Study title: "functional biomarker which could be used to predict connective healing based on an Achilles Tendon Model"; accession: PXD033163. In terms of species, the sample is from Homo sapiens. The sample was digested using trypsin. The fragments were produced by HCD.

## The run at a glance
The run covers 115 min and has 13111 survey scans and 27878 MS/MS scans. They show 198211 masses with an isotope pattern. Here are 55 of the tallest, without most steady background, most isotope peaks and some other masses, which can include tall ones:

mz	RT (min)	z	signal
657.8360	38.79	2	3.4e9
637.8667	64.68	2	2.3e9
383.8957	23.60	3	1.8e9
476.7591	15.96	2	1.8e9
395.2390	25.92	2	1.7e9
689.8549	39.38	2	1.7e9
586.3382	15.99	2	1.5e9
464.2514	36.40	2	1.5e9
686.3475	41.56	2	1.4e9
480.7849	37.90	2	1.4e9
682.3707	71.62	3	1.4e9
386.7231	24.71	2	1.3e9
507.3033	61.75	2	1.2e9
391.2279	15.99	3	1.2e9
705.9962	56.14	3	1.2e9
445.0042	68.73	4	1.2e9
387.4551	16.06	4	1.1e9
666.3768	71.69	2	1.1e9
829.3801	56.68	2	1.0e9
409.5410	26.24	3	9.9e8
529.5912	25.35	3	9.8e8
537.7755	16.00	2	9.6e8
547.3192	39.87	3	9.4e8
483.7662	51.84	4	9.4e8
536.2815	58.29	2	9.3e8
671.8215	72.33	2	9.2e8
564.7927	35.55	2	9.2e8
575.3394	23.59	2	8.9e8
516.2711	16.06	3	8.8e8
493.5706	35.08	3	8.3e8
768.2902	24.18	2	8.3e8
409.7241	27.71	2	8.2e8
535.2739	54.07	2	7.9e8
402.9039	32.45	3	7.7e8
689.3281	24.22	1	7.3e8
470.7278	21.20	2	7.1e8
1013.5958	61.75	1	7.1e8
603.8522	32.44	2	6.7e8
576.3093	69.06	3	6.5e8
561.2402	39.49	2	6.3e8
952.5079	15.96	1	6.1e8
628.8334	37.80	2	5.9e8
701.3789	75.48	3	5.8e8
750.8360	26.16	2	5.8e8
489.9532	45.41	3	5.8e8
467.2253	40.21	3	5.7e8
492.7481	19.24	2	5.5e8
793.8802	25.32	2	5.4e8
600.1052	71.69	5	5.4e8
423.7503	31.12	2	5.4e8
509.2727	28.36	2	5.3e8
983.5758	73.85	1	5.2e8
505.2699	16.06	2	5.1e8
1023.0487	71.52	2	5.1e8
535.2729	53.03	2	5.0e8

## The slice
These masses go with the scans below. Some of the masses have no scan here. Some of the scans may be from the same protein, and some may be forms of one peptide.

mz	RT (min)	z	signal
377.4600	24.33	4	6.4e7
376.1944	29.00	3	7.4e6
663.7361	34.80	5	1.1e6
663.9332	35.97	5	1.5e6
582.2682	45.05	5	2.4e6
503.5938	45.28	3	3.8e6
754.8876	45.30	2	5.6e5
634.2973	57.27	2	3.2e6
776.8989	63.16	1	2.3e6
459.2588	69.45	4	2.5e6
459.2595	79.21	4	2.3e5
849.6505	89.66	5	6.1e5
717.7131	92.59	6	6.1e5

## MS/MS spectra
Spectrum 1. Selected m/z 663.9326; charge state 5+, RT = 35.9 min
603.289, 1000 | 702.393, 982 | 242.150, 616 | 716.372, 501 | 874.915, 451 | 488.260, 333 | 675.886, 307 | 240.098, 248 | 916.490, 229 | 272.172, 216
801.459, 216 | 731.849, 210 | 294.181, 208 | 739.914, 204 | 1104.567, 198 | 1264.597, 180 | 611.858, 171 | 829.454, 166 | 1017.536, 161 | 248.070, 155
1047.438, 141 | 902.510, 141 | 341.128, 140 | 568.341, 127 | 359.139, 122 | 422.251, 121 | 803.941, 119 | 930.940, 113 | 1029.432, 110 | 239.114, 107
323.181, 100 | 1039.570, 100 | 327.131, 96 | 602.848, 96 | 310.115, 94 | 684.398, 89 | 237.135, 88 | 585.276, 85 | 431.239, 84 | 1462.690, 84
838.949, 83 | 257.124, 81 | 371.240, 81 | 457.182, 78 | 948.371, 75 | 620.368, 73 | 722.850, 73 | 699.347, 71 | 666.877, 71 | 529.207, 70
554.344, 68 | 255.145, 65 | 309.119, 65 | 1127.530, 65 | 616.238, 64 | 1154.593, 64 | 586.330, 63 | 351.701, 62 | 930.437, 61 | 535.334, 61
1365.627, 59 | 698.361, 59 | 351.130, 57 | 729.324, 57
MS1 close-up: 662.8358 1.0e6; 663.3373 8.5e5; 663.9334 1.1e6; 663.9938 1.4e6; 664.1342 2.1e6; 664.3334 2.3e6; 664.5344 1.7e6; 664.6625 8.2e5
Suggested sequence: KGHVLFRPTVSQQQSC[+57.0215]PTC[+57.0215]STSLLN[+0.9840]GHFK [confident, 99%]
From: Inter-alpha-trypsin inhibitor heavy chain H1 (ITIH1, P19827)
Explained peaks: y2 (294.181), y3 (431.239), y4 (488.260), y5 (603.289), y6 (716.372), y7 (829.454), y8 (916.490), y9 (1017.536), y10 (1104.567), y11 (1264.597), y12 (1365.627), y13 (1462.690), y13^2 (731.849), b3 (323.181), b4 (422.251), b5 (535.334), b10^2 (568.341), b11^2 (611.858), b12^2 (675.886), b13^2 (739.914), b14^2 (803.941), y6-17 (699.347), y13-18^2 (722.850), b11-18^2 (602.848), b12-18^2 (666.877), b15-17^2 (838.949), internal-HV (237.135), internal-SC[+57.0215] (248.070), internal-QQ (257.124), internal-N[+0.9840]GH (310.115), internal-C[+57.0215]PT-18 (341.128), internal-C[+57.0215]PT (359.139), internal-N[+0.9840]GHF (457.182)

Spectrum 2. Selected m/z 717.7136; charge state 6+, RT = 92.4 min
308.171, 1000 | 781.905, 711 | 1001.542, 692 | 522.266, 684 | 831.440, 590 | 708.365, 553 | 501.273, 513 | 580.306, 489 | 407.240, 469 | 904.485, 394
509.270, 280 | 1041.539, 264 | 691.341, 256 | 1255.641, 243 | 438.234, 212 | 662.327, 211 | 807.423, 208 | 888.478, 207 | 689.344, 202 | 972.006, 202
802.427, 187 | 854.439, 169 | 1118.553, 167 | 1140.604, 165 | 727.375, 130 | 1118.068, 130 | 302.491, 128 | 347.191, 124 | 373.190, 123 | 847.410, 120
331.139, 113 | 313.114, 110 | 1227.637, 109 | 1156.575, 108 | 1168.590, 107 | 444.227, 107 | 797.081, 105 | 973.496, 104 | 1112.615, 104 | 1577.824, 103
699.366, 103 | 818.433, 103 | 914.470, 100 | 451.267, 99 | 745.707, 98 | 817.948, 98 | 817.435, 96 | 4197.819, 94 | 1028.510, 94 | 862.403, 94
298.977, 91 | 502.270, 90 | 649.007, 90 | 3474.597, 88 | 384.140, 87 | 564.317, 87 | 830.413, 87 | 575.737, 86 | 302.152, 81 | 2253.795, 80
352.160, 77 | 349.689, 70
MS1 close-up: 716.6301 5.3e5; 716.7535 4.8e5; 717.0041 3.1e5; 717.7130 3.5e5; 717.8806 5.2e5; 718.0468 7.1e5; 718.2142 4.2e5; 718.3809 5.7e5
Suggested sequence: [+57.0215]-LHVDPENFRLLGNVLVC[+57.0215]VLAHHFGKEFTPPVQAAYQK [doubtful, 35%] / anything else [leaning, 65%]
From: Hemoglobin subunit beta (HBB, P68871) (or a close relative), if the peptide is right
Explained peaks: y3 (438.234), y4 (509.270), y5 (580.306), y6 (708.365), y8 (904.485), y9 (1001.542), y9^2 (501.273), b2 (308.171), b3 (407.240), b4 (522.266), b7 (862.403), b13^2 (781.905), b14^2 (831.440), y6-17 (691.341), y22-17^2 (1255.641), internal-HVD (352.160), internal-LVC[+57.0215] (373.190), internal-C[+57.0215]VLA (444.227), internal-PPVQAA (564.317)

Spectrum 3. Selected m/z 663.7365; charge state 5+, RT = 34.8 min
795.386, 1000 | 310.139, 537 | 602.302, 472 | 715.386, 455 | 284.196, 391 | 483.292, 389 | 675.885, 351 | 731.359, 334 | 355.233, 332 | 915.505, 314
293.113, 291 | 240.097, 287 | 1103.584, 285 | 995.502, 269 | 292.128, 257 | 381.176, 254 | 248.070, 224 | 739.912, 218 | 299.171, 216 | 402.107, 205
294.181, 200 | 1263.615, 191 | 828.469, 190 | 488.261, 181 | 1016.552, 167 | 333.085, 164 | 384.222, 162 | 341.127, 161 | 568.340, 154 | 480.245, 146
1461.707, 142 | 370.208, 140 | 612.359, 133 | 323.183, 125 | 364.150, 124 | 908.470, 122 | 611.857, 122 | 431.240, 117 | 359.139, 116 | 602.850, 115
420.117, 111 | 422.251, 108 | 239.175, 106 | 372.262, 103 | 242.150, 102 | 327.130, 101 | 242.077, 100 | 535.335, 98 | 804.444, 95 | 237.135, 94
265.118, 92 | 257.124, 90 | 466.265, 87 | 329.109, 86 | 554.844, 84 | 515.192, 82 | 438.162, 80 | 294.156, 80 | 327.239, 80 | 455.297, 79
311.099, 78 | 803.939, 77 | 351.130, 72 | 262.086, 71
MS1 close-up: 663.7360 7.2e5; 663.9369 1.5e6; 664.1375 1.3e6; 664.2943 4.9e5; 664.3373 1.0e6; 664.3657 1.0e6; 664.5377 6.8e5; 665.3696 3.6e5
Against scan 1, this peptide measures about 0.98 Da lighter. Shared peaks include scan 1's b10^2, b11^2, b12^2, b13^2, b14^2, y2, y3 and y4. Moved by the same mass: scan 1's y5 to 602.302, y6 to 715.386, y7 to 828.469, y8 to 915.505, y9 to 1016.552.
Suggested sequence: KGHVLFRPTVSQQQSC[+57.0215]PTC[+57.0215]STSLLNGHFK [confident, 99%]
From: Inter-alpha-trypsin inhibitor heavy chain H1 (ITIH1, P19827)
Explained peaks: y2 (294.181), y3 (431.240), y4 (488.261), y5 (602.302), y6 (715.386), y7 (828.469), y8 (915.505), y9 (1016.552), y10 (1103.584), y11 (1263.615), y13 (1461.707), y13^2 (731.359), b3 (323.183), b4 (422.251), b5 (535.335), b10^2 (568.340), b11^2 (611.857), b12^2 (675.885), b13^2 (739.912), b14^2 (803.939), b11-18^2 (602.850), internal-GHV (294.156), internal-C[+57.0215]PT-18 (341.127), internal-C[+57.0215]PT (359.139), b11^2+i (612.359), b14^2+i (804.444)

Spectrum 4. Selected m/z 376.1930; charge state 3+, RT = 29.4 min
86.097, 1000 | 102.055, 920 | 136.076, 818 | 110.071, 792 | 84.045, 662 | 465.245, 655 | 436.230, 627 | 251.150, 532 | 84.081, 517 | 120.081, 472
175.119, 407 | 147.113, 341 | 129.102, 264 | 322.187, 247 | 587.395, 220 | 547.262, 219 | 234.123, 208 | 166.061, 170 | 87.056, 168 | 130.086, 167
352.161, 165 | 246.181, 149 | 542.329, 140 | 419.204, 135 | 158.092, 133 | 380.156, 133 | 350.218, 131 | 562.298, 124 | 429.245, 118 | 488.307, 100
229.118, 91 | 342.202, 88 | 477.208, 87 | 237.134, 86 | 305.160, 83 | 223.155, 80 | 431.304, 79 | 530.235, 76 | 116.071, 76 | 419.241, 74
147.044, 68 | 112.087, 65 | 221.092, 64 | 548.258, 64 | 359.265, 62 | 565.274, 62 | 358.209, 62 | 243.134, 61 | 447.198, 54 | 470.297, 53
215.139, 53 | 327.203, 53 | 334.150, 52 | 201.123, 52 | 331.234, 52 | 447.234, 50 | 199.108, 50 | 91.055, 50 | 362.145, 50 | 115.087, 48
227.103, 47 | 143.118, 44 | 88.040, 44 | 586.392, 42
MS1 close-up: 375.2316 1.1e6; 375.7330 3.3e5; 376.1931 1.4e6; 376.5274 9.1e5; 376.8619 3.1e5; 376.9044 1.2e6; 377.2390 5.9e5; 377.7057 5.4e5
Suggested sequence: LHVDPENFR [confident, 99%]
From: Hemoglobin subunit beta (HBB, P68871) (or a close relative)
Explained peaks: y1 (175.119), y2 (322.187), y3 (436.230), y4 (565.274), b2 (251.150), b3 (350.218), b4 (465.245), b5 (562.298), y1-17 (158.092), y2-17 (305.160), y3-17 (419.204), y4-18 (547.262), b4-18 (447.234), a2 (223.155), internal-PE-28 (199.108), internal-PE (227.103), internal-HV (237.134), internal-HVD (352.161), E-18 immonium (84.045), L/I immonium (86.097), N immonium (87.056), D immonium (88.040), E immonium (102.055), H immonium (110.071), R-17 immonium (112.087), F immonium (120.081)

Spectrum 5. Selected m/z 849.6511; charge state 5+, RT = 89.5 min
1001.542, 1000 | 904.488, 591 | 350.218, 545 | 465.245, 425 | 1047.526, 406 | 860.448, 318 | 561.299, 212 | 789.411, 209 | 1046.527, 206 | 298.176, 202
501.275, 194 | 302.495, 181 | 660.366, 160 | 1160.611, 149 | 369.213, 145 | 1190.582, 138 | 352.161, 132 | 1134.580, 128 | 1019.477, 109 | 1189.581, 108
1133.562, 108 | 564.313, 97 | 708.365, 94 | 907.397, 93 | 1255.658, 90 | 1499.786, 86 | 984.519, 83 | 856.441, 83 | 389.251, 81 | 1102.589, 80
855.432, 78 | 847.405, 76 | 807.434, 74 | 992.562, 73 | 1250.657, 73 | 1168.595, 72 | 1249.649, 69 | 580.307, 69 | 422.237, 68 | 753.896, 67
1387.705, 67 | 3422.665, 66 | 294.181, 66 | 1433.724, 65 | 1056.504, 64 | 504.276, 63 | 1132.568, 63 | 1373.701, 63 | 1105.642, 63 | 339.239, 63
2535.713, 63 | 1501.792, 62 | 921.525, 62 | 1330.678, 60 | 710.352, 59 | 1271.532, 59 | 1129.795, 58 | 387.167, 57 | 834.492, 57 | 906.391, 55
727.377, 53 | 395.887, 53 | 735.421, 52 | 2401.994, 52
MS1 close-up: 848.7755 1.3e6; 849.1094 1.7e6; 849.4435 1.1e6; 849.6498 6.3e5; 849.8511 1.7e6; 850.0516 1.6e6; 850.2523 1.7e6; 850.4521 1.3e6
Suggested sequence: LHVDPENFRLLGNVLVC[+57.0215]VLAHHFGKEFTPPVQAAYQK [fairly confident, 90%]
From: Hemoglobin subunit beta (HBB, P68871) (or a close relative)
Explained peaks: y5 (580.307), y6 (708.365), y7 (807.434), y8 (904.488), y9 (1001.542), y9^2 (501.275), y10 (1102.589), y11 (1249.649), y13^2 (753.896), b3 (350.218), b4 (465.245), y9-17 (984.519), internal-PPV (294.181), internal-HVD (352.161), internal-PPVQ (422.237), internal-PPVQAA (564.313), y11+i (1250.657)

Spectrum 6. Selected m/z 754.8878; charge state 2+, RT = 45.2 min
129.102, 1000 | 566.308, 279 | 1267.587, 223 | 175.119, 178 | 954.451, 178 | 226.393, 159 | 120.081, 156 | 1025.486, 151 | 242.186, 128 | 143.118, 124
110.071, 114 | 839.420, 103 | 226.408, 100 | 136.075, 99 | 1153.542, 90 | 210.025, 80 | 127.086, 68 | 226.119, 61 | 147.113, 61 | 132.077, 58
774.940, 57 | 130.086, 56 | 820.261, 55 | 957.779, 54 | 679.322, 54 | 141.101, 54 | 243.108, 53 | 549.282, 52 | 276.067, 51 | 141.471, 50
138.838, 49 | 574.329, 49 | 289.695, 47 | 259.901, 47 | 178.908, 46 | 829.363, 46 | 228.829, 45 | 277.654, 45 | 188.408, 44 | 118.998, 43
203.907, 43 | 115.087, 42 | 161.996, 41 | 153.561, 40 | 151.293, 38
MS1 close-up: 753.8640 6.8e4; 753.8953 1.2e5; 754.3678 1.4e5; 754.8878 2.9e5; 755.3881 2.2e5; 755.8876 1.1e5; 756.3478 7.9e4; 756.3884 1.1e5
Suggested sequence: IKNQADC[+57.0215]IPFFR [confident, 99%]
From: Myeloperoxidase (MPO, P05164)
Explained peaks: y1 (175.119), y4 (566.308), y6 (839.420), y7 (954.451), y8 (1025.486), y9 (1153.542), y10 (1267.587), b2 (242.186), y4-17 (549.282), F immonium (120.081)

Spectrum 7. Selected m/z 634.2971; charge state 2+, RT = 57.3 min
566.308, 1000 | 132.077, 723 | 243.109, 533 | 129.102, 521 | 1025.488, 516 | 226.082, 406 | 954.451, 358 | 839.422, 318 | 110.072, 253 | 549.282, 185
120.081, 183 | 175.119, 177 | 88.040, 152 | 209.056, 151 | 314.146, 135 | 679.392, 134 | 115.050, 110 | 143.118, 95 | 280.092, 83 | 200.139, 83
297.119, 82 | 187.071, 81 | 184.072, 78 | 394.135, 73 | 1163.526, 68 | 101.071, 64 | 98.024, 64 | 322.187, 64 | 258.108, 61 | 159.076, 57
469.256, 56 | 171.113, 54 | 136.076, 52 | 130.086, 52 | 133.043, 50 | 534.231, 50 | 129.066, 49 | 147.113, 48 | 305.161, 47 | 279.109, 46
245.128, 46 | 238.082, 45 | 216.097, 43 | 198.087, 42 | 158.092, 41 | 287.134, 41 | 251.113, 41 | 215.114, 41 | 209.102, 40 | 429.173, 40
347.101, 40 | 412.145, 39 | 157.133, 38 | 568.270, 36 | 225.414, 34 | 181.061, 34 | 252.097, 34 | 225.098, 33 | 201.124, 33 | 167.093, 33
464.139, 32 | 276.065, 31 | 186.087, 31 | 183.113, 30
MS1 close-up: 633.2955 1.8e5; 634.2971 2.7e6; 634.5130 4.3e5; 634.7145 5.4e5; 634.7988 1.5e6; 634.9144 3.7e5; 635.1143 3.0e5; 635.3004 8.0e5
Compared with scan 6, the neutral mass is about 241.18 Da lighter. Shared peaks include that scan's y1, y4, y6, y7 and y8.
Suggested sequence: NQADC[+57.0215]IPFFR [confident, 99%]
From: Myeloperoxidase (MPO, P05164)
Explained peaks: y1 (175.119), y2 (322.187), y3 (469.256), y4 (566.308), y5 (679.392), y6 (839.422), y7 (954.451), y8 (1025.488), b2 (243.109), b3 (314.146), b4 (429.173), y1-17 (158.092), y2-17 (305.161), y4-17 (549.282), y9-18^2 (568.270), b2-18 (225.098), b2-17 (226.082), b3-17 (297.119), b4-17 (412.145), a2 (215.114), internal-AD-28 (159.076), internal-AD (187.071), internal-PF (245.128), internal-DC[+57.0215] (276.065), internal-ADC[+57.0215] (347.101), D immonium (88.040), Q immonium (101.071), F immonium (120.081), C(cam) immonium (133.043)

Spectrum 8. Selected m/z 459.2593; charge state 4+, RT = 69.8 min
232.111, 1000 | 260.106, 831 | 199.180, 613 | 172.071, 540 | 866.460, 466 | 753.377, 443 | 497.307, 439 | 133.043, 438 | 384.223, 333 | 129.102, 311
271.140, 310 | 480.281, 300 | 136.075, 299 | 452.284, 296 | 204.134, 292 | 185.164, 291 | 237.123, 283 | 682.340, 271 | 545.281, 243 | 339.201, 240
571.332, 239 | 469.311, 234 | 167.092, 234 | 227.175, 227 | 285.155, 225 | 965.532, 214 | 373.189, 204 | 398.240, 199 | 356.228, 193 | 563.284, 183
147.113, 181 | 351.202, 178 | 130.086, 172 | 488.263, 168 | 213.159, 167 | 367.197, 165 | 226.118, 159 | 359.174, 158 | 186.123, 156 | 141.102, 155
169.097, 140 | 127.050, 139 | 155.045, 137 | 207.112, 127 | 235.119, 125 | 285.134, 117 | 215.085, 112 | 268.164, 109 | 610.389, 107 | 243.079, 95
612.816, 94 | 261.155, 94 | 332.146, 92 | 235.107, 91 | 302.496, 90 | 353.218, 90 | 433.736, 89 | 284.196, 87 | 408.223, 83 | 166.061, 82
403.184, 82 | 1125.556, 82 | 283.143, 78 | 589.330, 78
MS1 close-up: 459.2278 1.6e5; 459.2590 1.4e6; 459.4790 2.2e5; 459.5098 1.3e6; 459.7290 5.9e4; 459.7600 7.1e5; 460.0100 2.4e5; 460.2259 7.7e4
Suggested sequence: LLGNVLVC[+57.0215]VLAHH[+57.0215]FGK [tentative, 50%] / LLGNVLVC[+57.0215]VLAH[+57.0215]HFGK [doubtful, 25%] / anything else [doubtful, 25%]
From: Hemoglobin subunit beta (HBB, P68871) (or a close relative), if the peptide is right
Explained peaks, taking the likeliest candidate: y1 (147.113), y2 (204.134), y3 (351.202), y4 (545.281), y5 (682.340), y6 (753.377), y7 (866.460), y7^2 (433.736), y8 (965.532), y9 (1125.556), y9^2 (563.284), y10^2 (612.816), b2 (227.175), b3 (284.196), b4 (398.240), b5 (497.307), b6 (610.389), y1-18 (129.102), y1-17 (130.086), y2-18 (186.123), b5-17 (480.281), a2 (199.180), a5 (469.311), internal-GNV (271.140), internal-LGN (285.155), internal-VC[+57.0215]V (359.174), internal-LVC[+57.0215] (373.189), internal-LGNV (384.223), internal-AHH[+57.0215] (403.184), C(cam) immonium (133.043)

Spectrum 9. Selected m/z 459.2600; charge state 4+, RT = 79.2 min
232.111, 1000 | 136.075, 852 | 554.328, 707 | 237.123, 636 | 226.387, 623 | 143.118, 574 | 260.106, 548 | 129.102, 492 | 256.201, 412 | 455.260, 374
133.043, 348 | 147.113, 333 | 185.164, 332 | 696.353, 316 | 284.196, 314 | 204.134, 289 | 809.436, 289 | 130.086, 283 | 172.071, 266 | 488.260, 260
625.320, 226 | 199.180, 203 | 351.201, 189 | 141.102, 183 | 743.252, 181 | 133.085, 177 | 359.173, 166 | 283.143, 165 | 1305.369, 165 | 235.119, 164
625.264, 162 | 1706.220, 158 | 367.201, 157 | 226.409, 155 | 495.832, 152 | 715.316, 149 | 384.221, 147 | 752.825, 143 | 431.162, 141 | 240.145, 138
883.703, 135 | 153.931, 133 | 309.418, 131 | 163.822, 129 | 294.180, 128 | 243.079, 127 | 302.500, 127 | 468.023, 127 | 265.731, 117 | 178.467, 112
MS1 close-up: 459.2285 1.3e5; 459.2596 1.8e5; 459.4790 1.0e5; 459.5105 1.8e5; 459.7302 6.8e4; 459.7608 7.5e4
Suggested sequence: [+57.0215]-LLGNVLVC[+57.0215]VLAHHFGK [leaning, 75%] / anything else [doubtful, 25%]
From: Hemoglobin subunit beta (HBB, P68871) (or a close relative), if the peptide is right
Explained peaks: y1 (147.113), y2 (204.134), y3 (351.201), y4 (488.260), y5 (625.320), y6 (696.353), y7 (809.436), b2 (284.196), b4 (455.260), b5 (554.328), y1-18 (129.102), y1-17 (130.086), a1 (143.118), a2 (256.201), internal-VC[+57.0215]V (359.173), internal-LGNV (384.221), C(cam) immonium (133.043)

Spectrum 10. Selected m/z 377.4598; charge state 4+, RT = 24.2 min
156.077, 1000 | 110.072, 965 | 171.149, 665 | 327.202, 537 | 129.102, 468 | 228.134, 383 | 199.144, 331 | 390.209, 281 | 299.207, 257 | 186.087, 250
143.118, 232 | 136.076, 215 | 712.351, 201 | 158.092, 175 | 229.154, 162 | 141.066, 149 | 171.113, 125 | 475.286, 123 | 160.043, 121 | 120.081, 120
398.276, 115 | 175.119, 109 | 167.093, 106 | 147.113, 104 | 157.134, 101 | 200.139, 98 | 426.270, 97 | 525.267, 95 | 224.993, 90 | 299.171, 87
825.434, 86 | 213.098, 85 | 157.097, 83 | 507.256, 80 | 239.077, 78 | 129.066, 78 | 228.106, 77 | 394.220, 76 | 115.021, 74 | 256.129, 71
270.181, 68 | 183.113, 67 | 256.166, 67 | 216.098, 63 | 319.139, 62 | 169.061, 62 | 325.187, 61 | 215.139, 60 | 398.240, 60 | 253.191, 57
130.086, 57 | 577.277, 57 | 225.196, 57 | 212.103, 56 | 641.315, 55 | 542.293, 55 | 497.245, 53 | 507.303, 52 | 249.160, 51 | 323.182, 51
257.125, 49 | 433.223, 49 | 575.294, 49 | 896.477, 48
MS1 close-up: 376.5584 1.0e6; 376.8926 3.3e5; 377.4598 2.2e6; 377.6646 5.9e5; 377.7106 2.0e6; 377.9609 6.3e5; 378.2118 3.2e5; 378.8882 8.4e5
Suggested sequence: VVAGVANALAH[+57.0215]KYH [tentative, 50%] / VVAGVANALAHK[+57.0215]YH [doubtful, 25%] / anything else [doubtful, 25%]
From: Hemoglobin subunit beta (HBB, P68871) (or a close relative), if the peptide is right
Explained peaks, taking the likeliest candidate: y1 (156.077), y2 (319.139), y4 (641.315), y5 (712.351), y6 (825.434), y7 (896.477), b2 (199.144), b3 (270.181), b4 (327.202), b5 (426.270), y8-17^2 (497.245), a2 (171.149), a4 (299.207), a5 (398.276), internal-AG (129.066), internal-GV-28 (129.102), internal-VA-28 (143.118), internal-GV (157.097), internal-AN-28 (158.092), internal-VA (171.113), internal-AN (186.087), internal-VAG (228.134), internal-ALA (256.166), internal-ANA (257.125), internal-NAL (299.171), internal-H[+57.0215]K (323.182), internal-AH[+57.0215]K (394.220), internal-LAH[+57.0215]K (507.303), H immonium (110.072), Y immonium (136.076)

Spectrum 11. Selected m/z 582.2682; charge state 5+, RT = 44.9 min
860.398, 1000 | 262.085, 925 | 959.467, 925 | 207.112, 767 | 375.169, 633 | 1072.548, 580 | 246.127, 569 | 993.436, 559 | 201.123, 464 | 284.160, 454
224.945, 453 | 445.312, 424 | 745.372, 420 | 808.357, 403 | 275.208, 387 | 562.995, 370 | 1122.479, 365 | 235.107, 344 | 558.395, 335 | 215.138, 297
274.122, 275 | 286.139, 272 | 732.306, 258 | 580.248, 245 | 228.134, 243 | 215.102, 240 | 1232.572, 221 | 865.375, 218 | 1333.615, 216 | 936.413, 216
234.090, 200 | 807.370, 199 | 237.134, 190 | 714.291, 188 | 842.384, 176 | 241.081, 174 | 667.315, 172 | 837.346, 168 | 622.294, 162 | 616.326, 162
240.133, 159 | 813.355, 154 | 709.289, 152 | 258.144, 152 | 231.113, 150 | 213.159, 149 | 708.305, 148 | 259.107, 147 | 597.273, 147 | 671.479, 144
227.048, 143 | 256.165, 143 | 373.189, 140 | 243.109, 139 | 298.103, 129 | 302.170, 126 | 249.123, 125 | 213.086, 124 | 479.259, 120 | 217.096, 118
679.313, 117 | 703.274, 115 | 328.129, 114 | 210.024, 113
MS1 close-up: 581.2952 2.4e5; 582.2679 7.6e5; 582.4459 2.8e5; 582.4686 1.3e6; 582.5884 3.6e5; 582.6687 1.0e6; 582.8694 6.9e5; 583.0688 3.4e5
Suggested sequence: unknown

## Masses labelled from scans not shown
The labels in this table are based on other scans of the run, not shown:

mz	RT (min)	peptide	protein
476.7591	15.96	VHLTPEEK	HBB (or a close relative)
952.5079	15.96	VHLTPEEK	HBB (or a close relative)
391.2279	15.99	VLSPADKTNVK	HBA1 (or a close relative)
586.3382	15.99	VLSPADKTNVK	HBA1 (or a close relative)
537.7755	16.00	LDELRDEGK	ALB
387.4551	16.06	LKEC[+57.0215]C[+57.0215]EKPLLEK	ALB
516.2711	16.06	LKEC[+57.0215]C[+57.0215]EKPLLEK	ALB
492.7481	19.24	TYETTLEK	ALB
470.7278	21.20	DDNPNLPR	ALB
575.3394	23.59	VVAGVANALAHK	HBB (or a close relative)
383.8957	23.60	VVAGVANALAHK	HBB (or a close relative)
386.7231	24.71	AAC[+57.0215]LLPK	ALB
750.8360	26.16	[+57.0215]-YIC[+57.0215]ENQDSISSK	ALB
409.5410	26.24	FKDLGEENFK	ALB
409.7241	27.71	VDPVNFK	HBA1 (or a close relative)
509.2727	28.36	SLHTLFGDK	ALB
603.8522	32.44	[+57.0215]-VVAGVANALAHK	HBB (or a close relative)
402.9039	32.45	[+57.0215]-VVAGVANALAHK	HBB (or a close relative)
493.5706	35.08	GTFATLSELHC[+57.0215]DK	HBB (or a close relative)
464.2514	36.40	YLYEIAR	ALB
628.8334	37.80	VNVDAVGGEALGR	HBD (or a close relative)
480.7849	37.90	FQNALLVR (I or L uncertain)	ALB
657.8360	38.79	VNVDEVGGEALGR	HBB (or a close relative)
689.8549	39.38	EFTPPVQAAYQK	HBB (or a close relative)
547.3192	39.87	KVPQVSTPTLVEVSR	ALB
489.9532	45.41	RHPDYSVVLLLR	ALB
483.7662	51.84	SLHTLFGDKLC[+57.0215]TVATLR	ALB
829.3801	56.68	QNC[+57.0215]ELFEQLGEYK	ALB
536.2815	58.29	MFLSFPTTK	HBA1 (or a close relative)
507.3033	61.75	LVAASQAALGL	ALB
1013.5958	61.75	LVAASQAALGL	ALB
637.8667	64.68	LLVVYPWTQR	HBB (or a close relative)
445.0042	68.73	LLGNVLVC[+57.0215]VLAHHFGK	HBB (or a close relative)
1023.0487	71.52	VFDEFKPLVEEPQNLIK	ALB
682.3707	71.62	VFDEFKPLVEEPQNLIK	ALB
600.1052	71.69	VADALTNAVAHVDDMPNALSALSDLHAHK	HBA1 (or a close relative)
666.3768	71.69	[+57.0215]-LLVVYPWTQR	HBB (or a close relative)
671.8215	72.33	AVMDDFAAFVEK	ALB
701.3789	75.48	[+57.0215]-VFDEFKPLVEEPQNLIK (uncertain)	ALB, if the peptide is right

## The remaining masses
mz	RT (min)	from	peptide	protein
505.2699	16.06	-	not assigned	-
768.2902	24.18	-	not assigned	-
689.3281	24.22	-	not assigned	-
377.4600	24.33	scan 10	VVAGVANALAH[+57.0215]KYH (only a guess)	HBB (or a close relative), if the peptide is right
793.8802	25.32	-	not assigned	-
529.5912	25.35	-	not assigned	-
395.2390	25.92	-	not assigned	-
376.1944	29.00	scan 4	LHVDPENFR	HBB (or a close relative)
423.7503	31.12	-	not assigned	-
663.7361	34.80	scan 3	KGHVLFRPTVSQQQSC[+57.0215]PTC[+57.0215]STSLLNGHFK	ITIH1
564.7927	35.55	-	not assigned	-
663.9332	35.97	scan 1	KGHVLFRPTVSQQQSC[+57.0215]PTC[+57.0215]STSLLN[+0.9840]GHFK	ITIH1
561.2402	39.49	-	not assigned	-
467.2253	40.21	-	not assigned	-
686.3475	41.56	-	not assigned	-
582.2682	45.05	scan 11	not assigned	-
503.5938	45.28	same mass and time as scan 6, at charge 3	IKNQADC[+57.0215]IPFFR	MPO
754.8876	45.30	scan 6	IKNQADC[+57.0215]IPFFR	MPO
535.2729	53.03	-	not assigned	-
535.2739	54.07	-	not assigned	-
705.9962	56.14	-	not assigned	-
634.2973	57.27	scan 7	NQADC[+57.0215]IPFFR	MPO
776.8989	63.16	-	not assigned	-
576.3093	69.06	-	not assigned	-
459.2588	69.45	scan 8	LLGNVLVC[+57.0215]VLAHH[+57.0215]FGK (only a guess)	HBB (or a close relative), if the peptide is right
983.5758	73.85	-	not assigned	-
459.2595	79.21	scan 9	[+57.0215]-LLGNVLVC[+57.0215]VLAHHFGK (uncertain)	HBB (or a close relative), if the peptide is right
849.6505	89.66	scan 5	LHVDPENFRLLGNVLVC[+57.0215]VLAHHFGKEFTPPVQAAYQK	HBB (or a close relative)
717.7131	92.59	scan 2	[+57.0215]-LHVDPENFRLLGNVLVC[+57.0215]VLAHHFGKEFTPPVQAAYQK (only a guess)	HBB (or a close relative), if the peptide is right

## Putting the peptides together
- Scans 4 and 5: 2 peptides of Hemoglobin subunit beta (HBB, P68871). These scans cover residues 97-133 of its 147 residues. 1 of the peptides could also come from a close relative. Scans 2, 8, 9 and 10 may belong here too.
- Scans 6 and 7: 2 peptides of Myeloperoxidase (MPO, P05164). These scans cover residues 303-314 of its 745 residues.